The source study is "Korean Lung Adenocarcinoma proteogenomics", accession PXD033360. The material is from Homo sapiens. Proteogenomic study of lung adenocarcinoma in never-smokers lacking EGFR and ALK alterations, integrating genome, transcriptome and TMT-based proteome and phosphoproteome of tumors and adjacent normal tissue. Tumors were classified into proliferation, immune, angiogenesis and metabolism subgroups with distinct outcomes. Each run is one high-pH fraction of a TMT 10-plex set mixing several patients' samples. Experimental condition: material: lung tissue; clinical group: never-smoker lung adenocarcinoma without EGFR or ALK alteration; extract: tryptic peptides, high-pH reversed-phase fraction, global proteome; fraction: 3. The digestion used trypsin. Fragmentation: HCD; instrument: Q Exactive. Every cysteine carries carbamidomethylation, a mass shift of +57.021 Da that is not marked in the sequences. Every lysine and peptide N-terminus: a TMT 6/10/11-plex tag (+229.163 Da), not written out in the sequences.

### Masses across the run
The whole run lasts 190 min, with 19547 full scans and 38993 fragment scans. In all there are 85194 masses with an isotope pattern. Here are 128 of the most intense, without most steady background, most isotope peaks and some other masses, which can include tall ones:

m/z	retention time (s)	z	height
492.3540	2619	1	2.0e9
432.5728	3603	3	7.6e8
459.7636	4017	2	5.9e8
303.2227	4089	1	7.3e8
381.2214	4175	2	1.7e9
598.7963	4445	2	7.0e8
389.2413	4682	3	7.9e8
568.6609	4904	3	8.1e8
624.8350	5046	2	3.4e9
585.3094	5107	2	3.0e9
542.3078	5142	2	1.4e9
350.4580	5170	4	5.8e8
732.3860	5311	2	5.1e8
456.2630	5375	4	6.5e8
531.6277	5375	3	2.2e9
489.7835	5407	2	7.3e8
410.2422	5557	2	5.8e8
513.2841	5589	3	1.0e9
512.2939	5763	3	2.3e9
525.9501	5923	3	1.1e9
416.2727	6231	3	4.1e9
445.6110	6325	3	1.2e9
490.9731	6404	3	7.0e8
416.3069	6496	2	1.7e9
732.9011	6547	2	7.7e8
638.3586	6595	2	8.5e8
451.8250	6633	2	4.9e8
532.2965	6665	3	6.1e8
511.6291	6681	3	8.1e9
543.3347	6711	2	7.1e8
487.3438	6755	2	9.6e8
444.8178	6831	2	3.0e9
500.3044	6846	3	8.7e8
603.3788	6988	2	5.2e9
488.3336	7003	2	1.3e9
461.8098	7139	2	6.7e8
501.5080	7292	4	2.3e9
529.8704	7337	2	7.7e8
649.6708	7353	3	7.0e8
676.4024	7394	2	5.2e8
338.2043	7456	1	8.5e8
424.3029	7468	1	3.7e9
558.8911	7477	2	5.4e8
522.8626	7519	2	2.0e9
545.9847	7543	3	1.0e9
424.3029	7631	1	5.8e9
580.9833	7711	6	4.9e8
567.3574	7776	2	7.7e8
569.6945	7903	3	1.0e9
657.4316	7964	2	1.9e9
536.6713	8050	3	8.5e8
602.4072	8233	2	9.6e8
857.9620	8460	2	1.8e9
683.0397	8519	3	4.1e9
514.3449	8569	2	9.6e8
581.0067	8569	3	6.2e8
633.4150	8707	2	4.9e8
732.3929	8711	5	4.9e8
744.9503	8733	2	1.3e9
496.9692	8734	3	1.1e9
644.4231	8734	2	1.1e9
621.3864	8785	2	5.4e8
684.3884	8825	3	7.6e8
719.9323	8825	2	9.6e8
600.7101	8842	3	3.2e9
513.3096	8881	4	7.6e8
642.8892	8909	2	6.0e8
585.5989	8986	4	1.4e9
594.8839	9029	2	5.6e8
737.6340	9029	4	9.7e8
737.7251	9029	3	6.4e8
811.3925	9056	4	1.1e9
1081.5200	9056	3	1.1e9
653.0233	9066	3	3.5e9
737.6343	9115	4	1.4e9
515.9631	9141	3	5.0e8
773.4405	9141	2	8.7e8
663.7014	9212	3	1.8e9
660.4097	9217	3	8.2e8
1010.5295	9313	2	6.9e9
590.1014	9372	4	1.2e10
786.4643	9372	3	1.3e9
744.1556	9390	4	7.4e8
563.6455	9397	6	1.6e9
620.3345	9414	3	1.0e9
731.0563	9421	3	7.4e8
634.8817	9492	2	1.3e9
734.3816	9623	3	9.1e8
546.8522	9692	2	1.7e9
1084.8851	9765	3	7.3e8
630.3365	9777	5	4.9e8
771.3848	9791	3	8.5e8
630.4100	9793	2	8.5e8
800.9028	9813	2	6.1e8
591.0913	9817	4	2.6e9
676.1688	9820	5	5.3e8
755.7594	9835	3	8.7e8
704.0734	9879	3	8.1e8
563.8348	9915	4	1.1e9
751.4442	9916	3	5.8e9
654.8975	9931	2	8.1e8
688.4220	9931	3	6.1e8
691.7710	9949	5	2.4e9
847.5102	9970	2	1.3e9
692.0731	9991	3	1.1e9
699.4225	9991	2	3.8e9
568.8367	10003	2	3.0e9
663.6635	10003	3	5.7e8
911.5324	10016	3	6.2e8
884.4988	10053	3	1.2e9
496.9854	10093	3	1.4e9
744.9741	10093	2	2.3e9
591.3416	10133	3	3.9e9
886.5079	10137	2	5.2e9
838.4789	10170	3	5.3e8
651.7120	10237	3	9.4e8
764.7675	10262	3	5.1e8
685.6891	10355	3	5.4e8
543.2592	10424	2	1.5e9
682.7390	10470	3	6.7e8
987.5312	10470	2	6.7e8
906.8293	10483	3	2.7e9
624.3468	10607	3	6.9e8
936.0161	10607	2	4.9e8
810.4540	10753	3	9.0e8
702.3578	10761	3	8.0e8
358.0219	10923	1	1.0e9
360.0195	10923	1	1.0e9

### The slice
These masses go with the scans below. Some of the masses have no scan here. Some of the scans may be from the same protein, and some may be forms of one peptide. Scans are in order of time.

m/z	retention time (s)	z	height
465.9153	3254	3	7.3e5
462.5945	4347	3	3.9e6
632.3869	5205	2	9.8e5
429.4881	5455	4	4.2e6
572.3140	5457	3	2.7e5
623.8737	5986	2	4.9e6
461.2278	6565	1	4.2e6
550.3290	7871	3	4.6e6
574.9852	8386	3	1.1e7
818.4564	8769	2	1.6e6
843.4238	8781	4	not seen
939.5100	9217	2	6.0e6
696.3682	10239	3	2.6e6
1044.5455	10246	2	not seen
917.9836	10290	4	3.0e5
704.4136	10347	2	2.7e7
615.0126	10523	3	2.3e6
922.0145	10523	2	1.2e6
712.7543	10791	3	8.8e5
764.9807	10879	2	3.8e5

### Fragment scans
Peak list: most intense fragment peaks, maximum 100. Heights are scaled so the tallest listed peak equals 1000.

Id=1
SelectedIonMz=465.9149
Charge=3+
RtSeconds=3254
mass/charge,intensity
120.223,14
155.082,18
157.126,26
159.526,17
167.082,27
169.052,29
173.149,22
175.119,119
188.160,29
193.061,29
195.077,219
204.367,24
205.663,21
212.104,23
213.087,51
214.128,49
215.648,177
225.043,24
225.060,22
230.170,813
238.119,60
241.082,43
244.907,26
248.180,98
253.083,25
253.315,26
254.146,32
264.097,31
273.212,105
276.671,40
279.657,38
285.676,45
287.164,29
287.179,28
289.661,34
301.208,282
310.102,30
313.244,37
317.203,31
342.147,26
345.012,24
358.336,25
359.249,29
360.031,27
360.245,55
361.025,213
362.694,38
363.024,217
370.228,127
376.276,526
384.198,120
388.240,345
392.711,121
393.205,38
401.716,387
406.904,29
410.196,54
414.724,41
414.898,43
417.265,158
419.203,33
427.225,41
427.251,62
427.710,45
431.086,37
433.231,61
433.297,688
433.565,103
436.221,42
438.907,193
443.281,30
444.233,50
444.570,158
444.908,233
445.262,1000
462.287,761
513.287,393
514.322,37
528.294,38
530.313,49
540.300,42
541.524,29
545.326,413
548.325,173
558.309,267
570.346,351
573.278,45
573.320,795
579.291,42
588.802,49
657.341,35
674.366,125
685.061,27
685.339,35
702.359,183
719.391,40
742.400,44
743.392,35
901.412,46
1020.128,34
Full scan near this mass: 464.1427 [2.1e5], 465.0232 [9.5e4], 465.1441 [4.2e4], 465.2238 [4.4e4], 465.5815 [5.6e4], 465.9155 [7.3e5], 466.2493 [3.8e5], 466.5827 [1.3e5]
Peptide call: ASGQEM(ox)NGK (very strong, 99%)
Source protein: Tubulin polymerization-promoting protein family member 3 (TPPP3, Q9BW30)
Peak labels:
445.262 b3
230.170 intact tag
573.320 b4
433.297 y2
376.276 y1
545.326 a4
388.240 b2
301.208 b1
702.359 b5
417.265 a3
370.228 b2-H2O
674.366 a5
273.212 a1
427.251 b3-H2O
360.245 a2
530.313 y3-NH3
685.339 b5-NH3
359.249 y1-NH3

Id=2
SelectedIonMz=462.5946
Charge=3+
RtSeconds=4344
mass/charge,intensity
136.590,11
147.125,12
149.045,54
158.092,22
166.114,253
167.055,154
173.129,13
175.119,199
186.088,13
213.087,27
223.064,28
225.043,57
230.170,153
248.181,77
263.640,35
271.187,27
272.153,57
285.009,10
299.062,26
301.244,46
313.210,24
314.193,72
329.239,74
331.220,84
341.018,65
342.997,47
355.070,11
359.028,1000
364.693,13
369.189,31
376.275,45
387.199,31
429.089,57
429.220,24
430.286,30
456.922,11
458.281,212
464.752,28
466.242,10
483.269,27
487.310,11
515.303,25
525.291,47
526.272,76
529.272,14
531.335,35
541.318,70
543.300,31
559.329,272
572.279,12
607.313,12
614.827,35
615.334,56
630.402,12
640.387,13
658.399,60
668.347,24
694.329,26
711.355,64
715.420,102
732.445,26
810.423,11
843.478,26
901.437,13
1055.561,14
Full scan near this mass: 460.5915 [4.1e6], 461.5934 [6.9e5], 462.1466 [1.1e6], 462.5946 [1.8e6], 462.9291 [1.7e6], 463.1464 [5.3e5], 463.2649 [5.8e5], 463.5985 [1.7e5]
Peptide call: VETVGQPDRR (very strong, 99%)
Source protein: Cytokine receptor-like factor 3 (CRLF3, Q8IUI8)
Peak labels:
559.329 b3
166.114 y2 2+
458.281 b2
175.119 y1
230.170 intact tag
715.420 b5
331.220 y2
526.272 y4-NH3
329.239 b1
314.193 y2-NH3
541.318 b3-H2O
711.355 y6-NH3
658.399 b4
272.153 y4 2+
525.291 y4-H2O
301.244 a1
263.640 y4-NH3 2+
531.335 a3
369.189 int PDR
543.300 y4
430.286 a2
464.752 y8 2+
213.087 int PD
843.478 b6
429.220 y3-NH3
313.210 y2-H2O
158.092 y1-NH3
529.272 y9 2+
1055.561 b8
640.387 b4-H2O
186.088 int GQ
364.693 y6 2+
630.402 a4
456.922 precursor-NH3 3+
810.423 y7-NH3

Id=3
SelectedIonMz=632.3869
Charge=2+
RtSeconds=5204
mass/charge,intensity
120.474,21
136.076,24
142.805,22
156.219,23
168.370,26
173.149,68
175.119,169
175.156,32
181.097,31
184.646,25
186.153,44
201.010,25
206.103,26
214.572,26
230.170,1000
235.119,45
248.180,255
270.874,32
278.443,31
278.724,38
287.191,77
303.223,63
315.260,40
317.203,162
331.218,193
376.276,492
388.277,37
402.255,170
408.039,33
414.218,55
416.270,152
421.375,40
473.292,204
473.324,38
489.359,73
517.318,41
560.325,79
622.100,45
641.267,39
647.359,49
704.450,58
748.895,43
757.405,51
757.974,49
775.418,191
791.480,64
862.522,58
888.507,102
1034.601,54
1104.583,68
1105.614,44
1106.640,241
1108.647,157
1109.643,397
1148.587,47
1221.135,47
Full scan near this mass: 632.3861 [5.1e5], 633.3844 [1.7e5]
Peptide call: TAASSQLK (very strong, 99%)
Source protein: SRA stem-loop-interacting RNA-binding protein, mitochondrial (SLIRP, Q9GZT3)
Peak labels:
230.170 intact tag
376.276 y1
473.292 b3
331.218 b1
775.418 b6
402.255 b2
888.507 b7
560.325 b4
489.359 y2
791.480 y5
303.223 a1
862.522 y6
704.450 y4
757.405 b6-H2O
647.359 b5

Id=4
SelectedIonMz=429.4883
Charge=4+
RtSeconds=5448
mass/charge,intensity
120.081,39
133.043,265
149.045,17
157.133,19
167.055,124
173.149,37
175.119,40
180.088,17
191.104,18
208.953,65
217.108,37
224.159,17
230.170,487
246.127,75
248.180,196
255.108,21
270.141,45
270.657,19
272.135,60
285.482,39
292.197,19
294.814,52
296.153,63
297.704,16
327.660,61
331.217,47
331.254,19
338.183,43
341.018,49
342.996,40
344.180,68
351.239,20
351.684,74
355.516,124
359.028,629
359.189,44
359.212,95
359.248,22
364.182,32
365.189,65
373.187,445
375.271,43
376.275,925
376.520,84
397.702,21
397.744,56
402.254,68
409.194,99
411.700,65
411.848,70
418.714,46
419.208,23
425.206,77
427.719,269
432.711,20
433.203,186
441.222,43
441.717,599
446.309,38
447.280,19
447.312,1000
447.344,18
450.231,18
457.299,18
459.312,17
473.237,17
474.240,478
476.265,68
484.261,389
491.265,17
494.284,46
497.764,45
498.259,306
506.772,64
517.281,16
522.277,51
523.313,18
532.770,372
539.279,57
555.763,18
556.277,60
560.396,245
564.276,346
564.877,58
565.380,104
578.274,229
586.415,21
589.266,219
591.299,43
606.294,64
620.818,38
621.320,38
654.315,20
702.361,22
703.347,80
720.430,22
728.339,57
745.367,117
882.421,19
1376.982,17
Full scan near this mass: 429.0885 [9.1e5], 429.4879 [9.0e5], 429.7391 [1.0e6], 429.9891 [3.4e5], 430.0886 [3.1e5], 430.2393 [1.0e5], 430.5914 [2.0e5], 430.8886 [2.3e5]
Peptide call: EDDRHLCLAK (very strong, 99%)
Source protein: Olfactomedin-like protein 3 (OLFML3, Q9NRN5)
Peak labels:
447.312 y2
376.275 y1
441.717 b5 2+
230.170 intact tag
474.240 b2
373.187 b4 2+
498.259 b6 2+
133.043 imm C(cam)
560.396 y3
578.274 b7 2+
589.266 b3
433.203 b5-NH3 2+
745.367 b4
409.194 int DRH
359.212 b1
272.135 int DR
728.339 b4-NH3
294.814 b5 3+
522.277 int DRHL
331.217 a1
364.182 b4-H2O 2+
359.248 y1-NH3
720.430 y4
432.711 b5-H2O 2+
882.421 b5
224.159 y2 2+

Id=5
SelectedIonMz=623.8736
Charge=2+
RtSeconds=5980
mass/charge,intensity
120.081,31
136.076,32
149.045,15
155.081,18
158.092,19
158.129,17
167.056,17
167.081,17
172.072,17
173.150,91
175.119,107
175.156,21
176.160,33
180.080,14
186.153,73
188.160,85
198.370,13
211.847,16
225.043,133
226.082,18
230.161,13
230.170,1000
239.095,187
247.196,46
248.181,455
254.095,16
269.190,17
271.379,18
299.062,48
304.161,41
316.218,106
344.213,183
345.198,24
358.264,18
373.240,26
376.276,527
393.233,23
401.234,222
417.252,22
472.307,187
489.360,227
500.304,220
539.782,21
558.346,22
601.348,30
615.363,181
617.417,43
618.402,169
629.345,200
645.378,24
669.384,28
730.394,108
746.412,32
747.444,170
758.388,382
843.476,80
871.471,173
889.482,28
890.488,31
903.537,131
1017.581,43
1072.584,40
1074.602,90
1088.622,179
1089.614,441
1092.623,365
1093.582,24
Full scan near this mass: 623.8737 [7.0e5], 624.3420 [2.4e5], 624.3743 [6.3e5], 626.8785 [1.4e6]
Peptide call: NGVEEIK (very strong, 99%)
Source protein: Rho-associated protein kinase 1 (ROCK1, Q13464)
Peak labels:
230.170 intact tag
376.276 y1
758.388 b5
489.360 y2
401.234 b2
500.304 b3
629.345 b4
472.307 a3
344.213 b1
615.363 precursor-NH3 2+
871.471 b6
747.444 y4
618.402 y3
903.537 y6
730.394 a5
316.218 a1
843.476 a6
601.348 a4
373.240 a2
358.264 y1-H2O

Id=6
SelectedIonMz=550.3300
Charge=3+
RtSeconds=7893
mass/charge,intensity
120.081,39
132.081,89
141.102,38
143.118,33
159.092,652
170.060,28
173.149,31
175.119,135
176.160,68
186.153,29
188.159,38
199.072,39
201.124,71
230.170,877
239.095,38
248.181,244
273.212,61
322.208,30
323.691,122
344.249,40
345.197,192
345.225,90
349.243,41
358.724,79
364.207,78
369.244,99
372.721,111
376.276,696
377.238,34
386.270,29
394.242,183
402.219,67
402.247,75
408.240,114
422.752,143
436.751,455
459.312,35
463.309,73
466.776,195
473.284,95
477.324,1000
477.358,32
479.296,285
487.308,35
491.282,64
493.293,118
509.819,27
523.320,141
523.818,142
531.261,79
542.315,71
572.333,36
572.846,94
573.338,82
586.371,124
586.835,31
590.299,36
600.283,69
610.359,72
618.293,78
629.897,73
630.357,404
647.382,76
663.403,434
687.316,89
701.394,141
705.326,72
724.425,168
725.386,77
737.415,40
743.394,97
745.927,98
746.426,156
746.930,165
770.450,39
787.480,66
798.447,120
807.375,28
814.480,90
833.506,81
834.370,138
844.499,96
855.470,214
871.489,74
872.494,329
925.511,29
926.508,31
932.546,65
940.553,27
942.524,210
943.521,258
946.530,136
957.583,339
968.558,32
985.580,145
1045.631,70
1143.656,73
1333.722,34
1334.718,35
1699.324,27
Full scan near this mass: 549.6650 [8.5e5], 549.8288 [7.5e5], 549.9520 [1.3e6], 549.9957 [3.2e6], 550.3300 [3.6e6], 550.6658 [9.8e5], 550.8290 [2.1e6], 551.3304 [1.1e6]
Peptide call: RFGGPAGLWTK as its M+1 isotope (very strong, 99%)
Source protein: Olfactomedin-like protein 3 (OLFML3, Q9NRN5)
Peak labels:
477.324 y2
230.170 intact tag
376.276 y1
159.092 imm W
436.751 b7 2+
663.403 y3
630.357 b4-NH3
957.583 a8
872.494 b7
855.470 b7-NH3
985.580 b8
323.691 y3-NH3 2+
798.447 b6-NH3
493.293 b8 2+
408.240 b6 2+
372.721 b5 2+
844.499 a7
573.338 b3-NH3
833.506 y5
364.207 b5-NH3 2+
647.382 b4
120.081 imm F
459.312 y2-H2O
968.558 b8-NH3
386.270 b1

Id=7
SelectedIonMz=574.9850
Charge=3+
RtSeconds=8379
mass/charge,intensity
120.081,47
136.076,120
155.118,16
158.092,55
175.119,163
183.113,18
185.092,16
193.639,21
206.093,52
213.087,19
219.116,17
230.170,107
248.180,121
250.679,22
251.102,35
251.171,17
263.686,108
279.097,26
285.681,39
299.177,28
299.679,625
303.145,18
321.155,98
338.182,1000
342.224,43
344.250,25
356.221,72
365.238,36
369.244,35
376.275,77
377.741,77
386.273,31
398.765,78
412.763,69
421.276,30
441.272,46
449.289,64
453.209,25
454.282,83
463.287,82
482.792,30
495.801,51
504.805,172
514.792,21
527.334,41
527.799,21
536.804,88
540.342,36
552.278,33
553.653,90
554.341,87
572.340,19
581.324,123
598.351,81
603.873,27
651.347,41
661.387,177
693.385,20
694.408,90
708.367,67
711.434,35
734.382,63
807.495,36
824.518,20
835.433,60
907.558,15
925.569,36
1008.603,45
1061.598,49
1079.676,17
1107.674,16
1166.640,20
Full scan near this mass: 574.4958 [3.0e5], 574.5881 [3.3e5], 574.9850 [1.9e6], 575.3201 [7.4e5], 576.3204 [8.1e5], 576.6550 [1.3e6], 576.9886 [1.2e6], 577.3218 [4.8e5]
Peptide call: RPDLLTM(ox)VVDYR (very strong, 99%)
Source protein: Astrocytic phosphoprotein PEA-15 (PEA15, Q15121)
Peak labels:
338.182 y2
299.679 b3 2+
175.119 y1
581.324 b3-NH3
136.076 imm Y
230.170 intact tag
321.155 y2-NH3
553.653 precursor-CH4SO 3+
694.408 b4-NH3
536.804 b7 2+
454.282 b6-H2O 2+
463.287 b6 2+
598.351 b3
356.221 b4 2+
412.763 b5 2+
734.382 y6-CH4SO
835.433 y7-CH4SO
158.092 y1-NH3
1061.598 y9-CH4SO
1008.603 b7-CH4SO
651.347 y5
807.495 b5-NH3
925.569 b6
711.434 b4
251.102 int DY-CO
552.278 y4
386.273 b1
279.097 int DY
453.209 y3
193.639 b1 2+
527.799 b7-H2O 2+
693.385 b10 2+
824.518 b5
213.087 int PD
185.092 int PD-CO
1107.674 b8-CH4SO
907.558 b6-H2O

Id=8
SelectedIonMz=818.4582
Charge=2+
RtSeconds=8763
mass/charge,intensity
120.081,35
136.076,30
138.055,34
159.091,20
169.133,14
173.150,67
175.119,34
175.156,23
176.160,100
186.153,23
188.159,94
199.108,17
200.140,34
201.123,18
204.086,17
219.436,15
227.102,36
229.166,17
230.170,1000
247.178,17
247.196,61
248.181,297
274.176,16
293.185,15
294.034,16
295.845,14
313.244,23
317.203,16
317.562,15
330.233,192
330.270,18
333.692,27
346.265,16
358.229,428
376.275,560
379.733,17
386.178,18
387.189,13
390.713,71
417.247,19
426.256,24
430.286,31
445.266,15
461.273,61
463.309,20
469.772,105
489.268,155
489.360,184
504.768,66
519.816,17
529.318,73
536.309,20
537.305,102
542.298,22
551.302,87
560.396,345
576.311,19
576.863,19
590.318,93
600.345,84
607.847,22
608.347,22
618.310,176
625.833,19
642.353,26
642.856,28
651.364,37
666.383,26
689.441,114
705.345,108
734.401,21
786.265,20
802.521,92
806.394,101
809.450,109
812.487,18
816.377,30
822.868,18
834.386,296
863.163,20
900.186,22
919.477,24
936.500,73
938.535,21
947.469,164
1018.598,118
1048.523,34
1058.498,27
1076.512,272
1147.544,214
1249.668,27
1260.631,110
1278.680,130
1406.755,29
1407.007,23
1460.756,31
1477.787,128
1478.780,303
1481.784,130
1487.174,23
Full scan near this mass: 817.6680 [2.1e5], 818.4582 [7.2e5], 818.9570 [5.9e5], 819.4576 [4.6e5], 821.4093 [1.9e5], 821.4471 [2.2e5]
Peptide call: QMESELEALK (very strong, 99%)
Source protein: Serine/threonine-protein kinase MRCK beta (CDC42BPB, Q9Y5S2)
Peak labels:
230.170 intact tag
376.275 y1
358.229 b1
560.396 y3
834.386 b5
1076.512 b7
1147.544 b8
330.233 a1
489.360 y2
618.310 b3
947.469 b6
489.268 b2
1278.680 y9
1018.598 y7
689.441 y4
1260.631 b9
809.450 precursor-H2O 2+
705.345 b4
806.394 a5
590.318 a3
802.521 y5
461.273 a2
1048.523 a7
816.377 b5-H2O
1058.498 b7-H2O
919.477 a6

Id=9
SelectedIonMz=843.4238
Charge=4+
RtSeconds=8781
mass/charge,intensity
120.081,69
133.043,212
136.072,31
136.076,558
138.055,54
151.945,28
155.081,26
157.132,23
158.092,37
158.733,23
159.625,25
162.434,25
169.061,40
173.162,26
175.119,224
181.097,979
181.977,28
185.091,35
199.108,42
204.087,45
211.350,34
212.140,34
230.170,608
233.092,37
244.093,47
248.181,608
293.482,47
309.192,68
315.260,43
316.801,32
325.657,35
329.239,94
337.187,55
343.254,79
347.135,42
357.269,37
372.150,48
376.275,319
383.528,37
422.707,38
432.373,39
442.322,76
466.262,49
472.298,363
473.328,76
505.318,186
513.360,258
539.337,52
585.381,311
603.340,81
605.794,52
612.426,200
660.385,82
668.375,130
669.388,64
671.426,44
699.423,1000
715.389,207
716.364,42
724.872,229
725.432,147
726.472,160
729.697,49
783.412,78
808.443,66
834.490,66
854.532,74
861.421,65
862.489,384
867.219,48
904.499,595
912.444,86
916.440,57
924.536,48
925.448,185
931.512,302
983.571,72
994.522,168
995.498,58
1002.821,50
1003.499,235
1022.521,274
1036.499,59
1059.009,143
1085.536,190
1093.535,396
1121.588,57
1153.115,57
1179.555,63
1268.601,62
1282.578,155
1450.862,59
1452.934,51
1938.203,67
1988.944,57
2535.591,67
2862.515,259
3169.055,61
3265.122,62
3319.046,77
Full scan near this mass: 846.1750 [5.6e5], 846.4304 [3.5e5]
Peptide call: LELNYCVPM(ox)GVQTGDRICDGVQFGAGIR (strong, 90%)
Source protein: Sorting and assembly machinery component 50 homolog (SAMM50, Q9Y512)
Peak labels:
699.423 b4
230.170 intact tag
904.499 y9
136.076 imm Y
862.489 b5
472.298 b2
585.381 b3
1022.521 b6
1003.499 y19 2+
724.872 y13 2+
175.119 y1
133.043 imm C(cam)
925.448 y17 2+
994.522 a6
343.254 b1
120.081 imm F
834.490 a5
861.421 y16 2+
1179.555 y11
916.440 y17-H2O 2+
1121.588 b7
1988.944 y19-NH3
671.426 a4
315.260 a1
716.364 y13-NH3 2+
158.092 y1-NH3

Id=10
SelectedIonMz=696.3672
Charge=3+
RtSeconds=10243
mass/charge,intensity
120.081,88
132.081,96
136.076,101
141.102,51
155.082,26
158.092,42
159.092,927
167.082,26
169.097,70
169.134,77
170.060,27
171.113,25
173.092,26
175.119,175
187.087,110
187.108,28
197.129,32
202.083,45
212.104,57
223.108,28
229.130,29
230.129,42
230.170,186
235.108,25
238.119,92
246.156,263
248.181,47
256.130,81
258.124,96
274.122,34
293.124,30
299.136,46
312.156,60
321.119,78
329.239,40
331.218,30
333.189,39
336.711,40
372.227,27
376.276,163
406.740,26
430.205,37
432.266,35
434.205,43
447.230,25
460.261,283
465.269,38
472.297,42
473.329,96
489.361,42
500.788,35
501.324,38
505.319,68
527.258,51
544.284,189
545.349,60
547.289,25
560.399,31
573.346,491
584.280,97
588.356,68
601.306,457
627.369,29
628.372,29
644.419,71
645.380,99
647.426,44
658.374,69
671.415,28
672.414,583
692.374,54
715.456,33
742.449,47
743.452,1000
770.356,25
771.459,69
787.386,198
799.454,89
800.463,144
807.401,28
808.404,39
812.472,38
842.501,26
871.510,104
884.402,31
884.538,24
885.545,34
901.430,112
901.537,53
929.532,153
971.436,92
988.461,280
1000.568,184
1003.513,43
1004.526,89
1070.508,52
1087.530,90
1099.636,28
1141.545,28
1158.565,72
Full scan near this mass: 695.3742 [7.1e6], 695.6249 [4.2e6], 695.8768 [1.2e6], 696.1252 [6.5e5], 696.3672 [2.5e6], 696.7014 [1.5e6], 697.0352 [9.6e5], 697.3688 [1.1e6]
Peptide call: TELVAWAVSNWGPNSAR (very strong, 99%)
Source protein: 4-galactosyl-N-acetylglucosaminide 3-alpha-L-fucosyltransferase FUT6 (FUT6, P51993)
Peak labels:
743.452 b5
159.092 imm W
672.414 b4
573.346 b3
601.306 y6
460.261 b2
988.461 y9
246.156 y2
787.386 y7
544.284 y5
230.170 intact tag
1000.568 b7
175.119 y1
929.532 b6
901.430 y8
584.280 y6-NH3
258.124 int AW
971.436 y9-NH3
1087.530 y10
1158.565 y11
644.419 a4
169.097 int VS-H2O
545.349 a3
212.104 int PN
901.537 a6
1070.508 y10-NH3
527.258 y5-NH3
299.136 int PNS
202.083 int SN
158.092 y1-NH3
230.129 int AW-CO
333.189 y3
430.205 y4-NH3
432.266 a2
715.456 a5
884.402 y8-NH3
331.218 b1
229.130 y2-NH3
1141.545 y11-NH3
187.108 int VS
1099.636 b8
155.082 int GP
770.356 y7-NH3
447.230 y4
171.113 int VA

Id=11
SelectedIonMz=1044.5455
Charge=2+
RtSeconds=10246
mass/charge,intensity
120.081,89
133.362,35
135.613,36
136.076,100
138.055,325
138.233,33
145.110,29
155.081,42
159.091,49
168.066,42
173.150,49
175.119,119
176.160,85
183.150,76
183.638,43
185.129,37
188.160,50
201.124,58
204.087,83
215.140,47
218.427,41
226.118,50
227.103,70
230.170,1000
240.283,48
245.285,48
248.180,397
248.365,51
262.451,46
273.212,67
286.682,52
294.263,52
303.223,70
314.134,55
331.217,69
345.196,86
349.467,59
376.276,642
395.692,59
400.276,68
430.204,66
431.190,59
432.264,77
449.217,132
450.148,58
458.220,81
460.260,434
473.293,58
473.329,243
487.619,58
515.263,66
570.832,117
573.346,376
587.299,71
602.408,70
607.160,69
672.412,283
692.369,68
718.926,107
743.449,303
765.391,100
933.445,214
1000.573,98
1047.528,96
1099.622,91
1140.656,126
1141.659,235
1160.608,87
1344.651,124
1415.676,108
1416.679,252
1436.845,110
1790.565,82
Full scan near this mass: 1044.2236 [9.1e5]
Peptide call: TELVAWAVSNWGPNSAR as its M+1 isotope (very strong, 99%)
Source protein: 4-galactosyl-N-acetylglucosaminide 3-alpha-L-fucosyltransferase FUT6 (FUT6, P51993)
Peak labels:
230.170 intact tag
460.260 b2
573.346 b3
743.449 b5
672.412 b4
1416.679 y13 M+1
1344.651 y12
175.119 y1
1415.676 y13
1000.573 b7
1099.622 b8
432.264 a2
303.223 a1
331.217 b1
430.204 y4-NH3
159.091 imm W

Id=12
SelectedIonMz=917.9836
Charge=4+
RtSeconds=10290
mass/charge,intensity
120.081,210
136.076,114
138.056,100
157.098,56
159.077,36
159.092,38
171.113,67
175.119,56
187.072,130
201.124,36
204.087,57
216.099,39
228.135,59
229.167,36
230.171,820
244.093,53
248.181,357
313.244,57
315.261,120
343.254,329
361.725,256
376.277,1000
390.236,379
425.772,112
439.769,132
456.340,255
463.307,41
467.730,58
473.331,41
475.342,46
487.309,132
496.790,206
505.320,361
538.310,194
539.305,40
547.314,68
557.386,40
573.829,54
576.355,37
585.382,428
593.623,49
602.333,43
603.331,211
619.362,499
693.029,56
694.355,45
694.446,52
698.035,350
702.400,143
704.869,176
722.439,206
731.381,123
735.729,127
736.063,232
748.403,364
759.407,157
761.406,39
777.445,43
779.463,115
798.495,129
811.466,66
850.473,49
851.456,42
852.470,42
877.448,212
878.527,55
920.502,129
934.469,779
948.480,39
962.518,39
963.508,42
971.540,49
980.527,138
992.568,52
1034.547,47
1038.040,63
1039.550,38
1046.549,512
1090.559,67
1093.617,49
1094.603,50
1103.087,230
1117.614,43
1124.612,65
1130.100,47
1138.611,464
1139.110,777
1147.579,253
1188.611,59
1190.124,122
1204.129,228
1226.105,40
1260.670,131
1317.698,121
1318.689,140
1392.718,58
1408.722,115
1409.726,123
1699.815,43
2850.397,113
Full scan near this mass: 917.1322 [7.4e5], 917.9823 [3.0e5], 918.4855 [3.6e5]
Peptide call: LIEHGVNTAEDLVREGEIAMLGGVGEENEK as its M+2 isotope (very strong, 99%)
Source protein: Cytokine receptor-like factor 3 (CRLF3, Q8IUI8)
Peak labels:
376.277 y1
230.171 intact tag
934.469 y6
1139.110 b19 2+ M+1
1046.549 b17 2+
619.362 y3
1138.611 b19 2+
585.382 b3
390.236 b5 2+
748.403 y4
505.320 y2
698.035 b17 3+
343.254 b1
361.725 b4 2+
456.340 b2
1147.579 y9
736.063 b18 3+ M+1
1103.087 b18 2+
1204.129 b20 2+
877.448 y5
603.331 y3-NH3 M+1
496.790 b7 2+
722.439 b4
538.310 b8-H2O 2+
704.869 b11 2+
759.407 b19 3+
439.769 b6 2+
487.309 y2-H2O
1260.670 y10
187.072 int EG
735.729 b18 3+
1409.726 b11 M+1
731.381 y4-NH3
1317.698 b23 2+
315.261 a1
1408.722 b11
779.463 b5
547.314 b8 2+
1090.559 y8
171.113 int LG
1038.040 b17-NH3 2+
228.135 int LGG
157.098 int GV
878.527 b6
573.829 b9-H2O 2+
244.093 int EN
992.568 b7
694.446 a4
1093.617 b8
1130.100 y19 2+
602.333 y3-NH3
557.386 a3
761.406 b12 2+
216.099 int NT
159.077 int EG-CO

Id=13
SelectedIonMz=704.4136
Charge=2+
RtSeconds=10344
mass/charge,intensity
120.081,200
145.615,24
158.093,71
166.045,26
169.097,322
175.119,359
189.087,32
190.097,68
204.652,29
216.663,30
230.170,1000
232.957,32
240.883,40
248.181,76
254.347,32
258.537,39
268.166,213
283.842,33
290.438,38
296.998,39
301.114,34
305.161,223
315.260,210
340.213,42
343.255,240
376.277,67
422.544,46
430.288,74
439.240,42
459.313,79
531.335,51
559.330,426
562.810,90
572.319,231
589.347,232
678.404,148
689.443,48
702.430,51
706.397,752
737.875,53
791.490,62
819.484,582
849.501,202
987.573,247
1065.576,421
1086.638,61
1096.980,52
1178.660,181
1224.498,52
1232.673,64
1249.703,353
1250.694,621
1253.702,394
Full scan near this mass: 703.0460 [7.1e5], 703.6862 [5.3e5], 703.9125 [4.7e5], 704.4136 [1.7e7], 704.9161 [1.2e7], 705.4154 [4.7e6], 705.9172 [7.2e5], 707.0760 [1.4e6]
Peptide call: LSEFIPAVFR (very strong, 99%)
Source protein: WASH complex subunit 5 (WASHC5, Q12768)
Peak labels:
230.170 intact tag
706.397 b4
819.484 b5
559.330 b3
1065.576 y9
175.119 y1
169.097 int PA
987.573 b7
343.255 b1
589.347 y5
572.319 y5-NH3
305.161 y2-NH3
268.166 int PAV
315.260 a1
849.501 y7
120.081 imm F
678.404 a4
430.288 b2
158.093 y1-NH3
791.490 a5
1086.638 b8
531.335 a3
702.430 y6

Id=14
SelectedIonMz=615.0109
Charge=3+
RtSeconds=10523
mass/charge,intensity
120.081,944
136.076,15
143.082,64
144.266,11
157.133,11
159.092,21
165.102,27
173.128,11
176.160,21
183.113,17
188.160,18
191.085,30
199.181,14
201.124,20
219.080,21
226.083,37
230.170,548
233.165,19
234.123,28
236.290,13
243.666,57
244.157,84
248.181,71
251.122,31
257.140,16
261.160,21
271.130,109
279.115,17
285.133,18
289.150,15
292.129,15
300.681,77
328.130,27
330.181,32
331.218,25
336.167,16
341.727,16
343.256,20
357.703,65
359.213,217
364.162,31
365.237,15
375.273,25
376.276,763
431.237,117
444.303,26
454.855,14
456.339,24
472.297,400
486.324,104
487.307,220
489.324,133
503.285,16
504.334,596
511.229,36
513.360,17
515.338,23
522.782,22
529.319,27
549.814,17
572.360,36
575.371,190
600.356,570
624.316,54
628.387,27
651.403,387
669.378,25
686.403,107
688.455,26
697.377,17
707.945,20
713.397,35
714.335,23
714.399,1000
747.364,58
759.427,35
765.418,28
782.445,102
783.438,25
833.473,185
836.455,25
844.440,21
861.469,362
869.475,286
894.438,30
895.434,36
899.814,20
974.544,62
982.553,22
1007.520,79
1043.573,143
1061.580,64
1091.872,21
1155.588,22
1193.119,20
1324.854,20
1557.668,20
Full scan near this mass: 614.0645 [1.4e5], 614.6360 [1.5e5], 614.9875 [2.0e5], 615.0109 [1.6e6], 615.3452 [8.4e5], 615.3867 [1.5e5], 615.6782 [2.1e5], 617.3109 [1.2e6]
Peptide call: ELQNFLSMFQK (very strong, 99%)
Source protein: WASH complex subunit 5 (WASHC5, Q12768)
Peak labels:
714.399 b4
120.081 imm F
376.276 y1
504.334 y2
600.356 b3
230.170 intact tag
472.297 b2
651.403 y3
861.469 b5
869.475 y5
487.307 y2-NH3
359.213 b1
833.473 a5
1043.573 b7-H2O
686.403 a4
486.324 y2-H2O
782.445 y4
244.157 y2-NH3 2+
1061.580 b7
974.544 b6
572.360 a3
251.122 int MF-CO
191.085 int SM-CO
765.418 y4-NH3
444.303 a2
331.218 a1
982.553 y6
844.440 b5-NH3
261.160 int FL
219.080 int SM
201.124 int LS
233.165 int FL-CO
183.113 int LS-H2O
279.115 int MF
697.377 b4-NH3
173.128 int LS-CO

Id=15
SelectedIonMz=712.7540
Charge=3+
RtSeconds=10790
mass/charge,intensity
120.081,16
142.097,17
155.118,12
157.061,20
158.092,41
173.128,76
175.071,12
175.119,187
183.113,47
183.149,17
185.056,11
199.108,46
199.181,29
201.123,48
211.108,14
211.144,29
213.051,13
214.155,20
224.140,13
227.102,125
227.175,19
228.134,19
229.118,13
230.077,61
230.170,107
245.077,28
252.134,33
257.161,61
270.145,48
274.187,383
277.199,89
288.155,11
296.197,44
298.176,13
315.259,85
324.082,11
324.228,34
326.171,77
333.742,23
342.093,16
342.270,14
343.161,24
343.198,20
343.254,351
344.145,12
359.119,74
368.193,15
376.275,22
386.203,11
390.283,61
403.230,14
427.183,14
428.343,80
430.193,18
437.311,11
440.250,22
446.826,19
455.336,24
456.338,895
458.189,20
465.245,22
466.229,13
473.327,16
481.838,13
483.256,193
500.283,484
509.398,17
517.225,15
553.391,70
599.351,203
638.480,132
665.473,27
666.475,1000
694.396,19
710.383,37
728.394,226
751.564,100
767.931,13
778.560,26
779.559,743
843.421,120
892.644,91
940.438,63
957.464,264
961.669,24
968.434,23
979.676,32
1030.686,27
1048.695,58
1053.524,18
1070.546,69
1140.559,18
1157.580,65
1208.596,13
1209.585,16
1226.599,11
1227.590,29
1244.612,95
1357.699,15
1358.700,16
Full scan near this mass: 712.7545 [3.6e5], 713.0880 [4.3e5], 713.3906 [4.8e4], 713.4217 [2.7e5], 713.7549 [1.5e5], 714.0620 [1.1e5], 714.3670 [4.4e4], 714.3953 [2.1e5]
Peptide call: LIPLLLSSLNDEVPEVR (very strong, 99%)
Source protein: Dynein axonemal assembly factor 5 (DNAAF5, Q86Y56)
Peak labels:
666.475 b4
456.338 b2
779.559 b5
500.283 y4
274.187 y2
343.254 b1
957.464 y8
728.394 y6
599.351 y5
483.256 y4-NH3
175.119 y1
638.480 a4
227.102 int PE
843.421 y7
230.170 intact tag
751.564 a5
1244.612 y11
892.644 b6
315.259 a1
428.343 a2
326.171 int EVP
173.128 int LS-CO
359.119 int NDE
553.391 b3
1070.546 y9
1157.580 y10
940.438 y8-NH3
257.161 y2-NH3
230.077 int ND
1048.695 b8-H2O
201.123 int LS
270.145 int LSS-H2O
183.113 int LS-H2O
199.108 int PE-CO
158.092 y1-NH3
710.383 y6-H2O
324.228 int IPL
979.676 b7
211.144 int IP
1227.590 y11-NH3
199.181 int LL-CO
245.077 int DE
343.161 int LND
961.669 b7-H2O
458.189 int NDEV
157.061 int SS-H2O
228.134 int LN
227.175 int LL
1053.524 y9-NH3
1140.559 y10-NH3
430.193 int SLND
183.149 int IP-CO
1358.700 y12 M+1
1357.699 y12
403.230 y3
211.108 int EV-H2O
229.118 int EV
175.071 int SS
344.145 int DEV
437.311 int IPLL
1226.599 y11-H2O
288.155 int LSS
386.203 y3-NH3

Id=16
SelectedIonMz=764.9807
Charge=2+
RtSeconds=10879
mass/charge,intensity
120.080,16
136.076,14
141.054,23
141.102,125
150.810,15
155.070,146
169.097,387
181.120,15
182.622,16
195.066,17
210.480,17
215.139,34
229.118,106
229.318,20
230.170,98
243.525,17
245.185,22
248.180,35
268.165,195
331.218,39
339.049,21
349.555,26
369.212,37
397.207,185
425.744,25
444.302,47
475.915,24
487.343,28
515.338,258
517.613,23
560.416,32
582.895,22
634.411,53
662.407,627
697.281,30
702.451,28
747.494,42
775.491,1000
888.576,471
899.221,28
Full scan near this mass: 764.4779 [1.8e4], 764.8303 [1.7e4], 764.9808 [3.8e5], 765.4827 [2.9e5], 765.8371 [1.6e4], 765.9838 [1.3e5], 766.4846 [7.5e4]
Peptide call: TLAFLIPAVELI (very strong, 99%)
Source protein: ATP-dependent RNA helicase DDX18 (DDX18, Q9NVP1)
Peak labels:
775.491 b5
662.407 b4
888.576 b6
169.097 int PA
515.338 b3
268.165 int PAV
397.207 int PAVE
141.102 int PA-CO
229.118 int VE
230.170 intact tag
634.411 a4
444.302 b2
747.494 a5
331.218 b1
487.343 a3
245.185 y2
120.080 imm F

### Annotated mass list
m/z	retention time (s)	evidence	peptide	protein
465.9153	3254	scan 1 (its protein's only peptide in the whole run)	ASGQEM(ox)NGK	TPPP3 (rests on one peptide)
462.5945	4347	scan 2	VETVGQPDRR	CRLF3
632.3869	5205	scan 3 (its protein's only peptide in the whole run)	TAASSQLK	SLIRP (rests on one peptide)
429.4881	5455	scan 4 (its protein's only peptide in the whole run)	EDDRHLCLAK	OLFML3 (rests on one peptide)
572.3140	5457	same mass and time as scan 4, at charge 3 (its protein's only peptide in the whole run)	EDDRHLCLAK	OLFML3 (rests on one peptide)
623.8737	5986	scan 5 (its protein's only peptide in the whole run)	NGVEEIK	ROCK1 (rests on one peptide)
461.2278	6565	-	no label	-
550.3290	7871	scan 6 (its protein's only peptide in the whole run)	RFGGPAGLWTK as its M+1 isotope	OLFML3 (rests on one peptide)
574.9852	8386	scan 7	RPDLLTM(ox)VVDYR	PEA15
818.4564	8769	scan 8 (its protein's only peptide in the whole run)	QMESELEALK	CDC42BPB (rests on one peptide)
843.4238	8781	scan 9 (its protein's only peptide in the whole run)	LELNYCVPM(ox)GVQTGDRICDGVQFGAGIR	SAMM50 (rests on one peptide)
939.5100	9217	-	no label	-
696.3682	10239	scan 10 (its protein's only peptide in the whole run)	TELVAWAVSNWGPNSAR	FUT6 (rests on one peptide)
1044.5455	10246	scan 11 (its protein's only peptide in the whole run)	TELVAWAVSNWGPNSAR as its M+1 isotope	FUT6 (rests on one peptide)
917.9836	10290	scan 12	LIEHGVNTAEDLVREGEIAMLGGVGEENEK as its M+2 isotope	CRLF3
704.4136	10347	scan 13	LSEFIPAVFR	WASHC5
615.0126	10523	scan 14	ELQNFLSMFQK	WASHC5
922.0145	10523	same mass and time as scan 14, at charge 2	ELQNFLSMFQK	WASHC5
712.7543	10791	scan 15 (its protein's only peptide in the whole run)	LIPLLLSSLNDEVPEVR	DNAAF5 (rests on one peptide)
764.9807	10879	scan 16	TLAFLIPAVELI	DDX18

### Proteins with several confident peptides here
- Scans 2 and 12: 2 peptides of Cytokine receptor-like factor 3 (CRLF3, Q8IUI8). These scans cover residues 98-127 and 321-330 of its 442 residues.
- Scans 4 and 6: 2 peptides of Olfactomedin-like protein 3 (OLFML3, Q9NRN5). These scans cover residues 150-160 and 291-300 of its 406 residues.
- Scans 13 and 14: 2 peptides of WASH complex subunit 5 (WASHC5, Q12768). These scans cover residues 32-41 and 887-897 of its 1159 residues.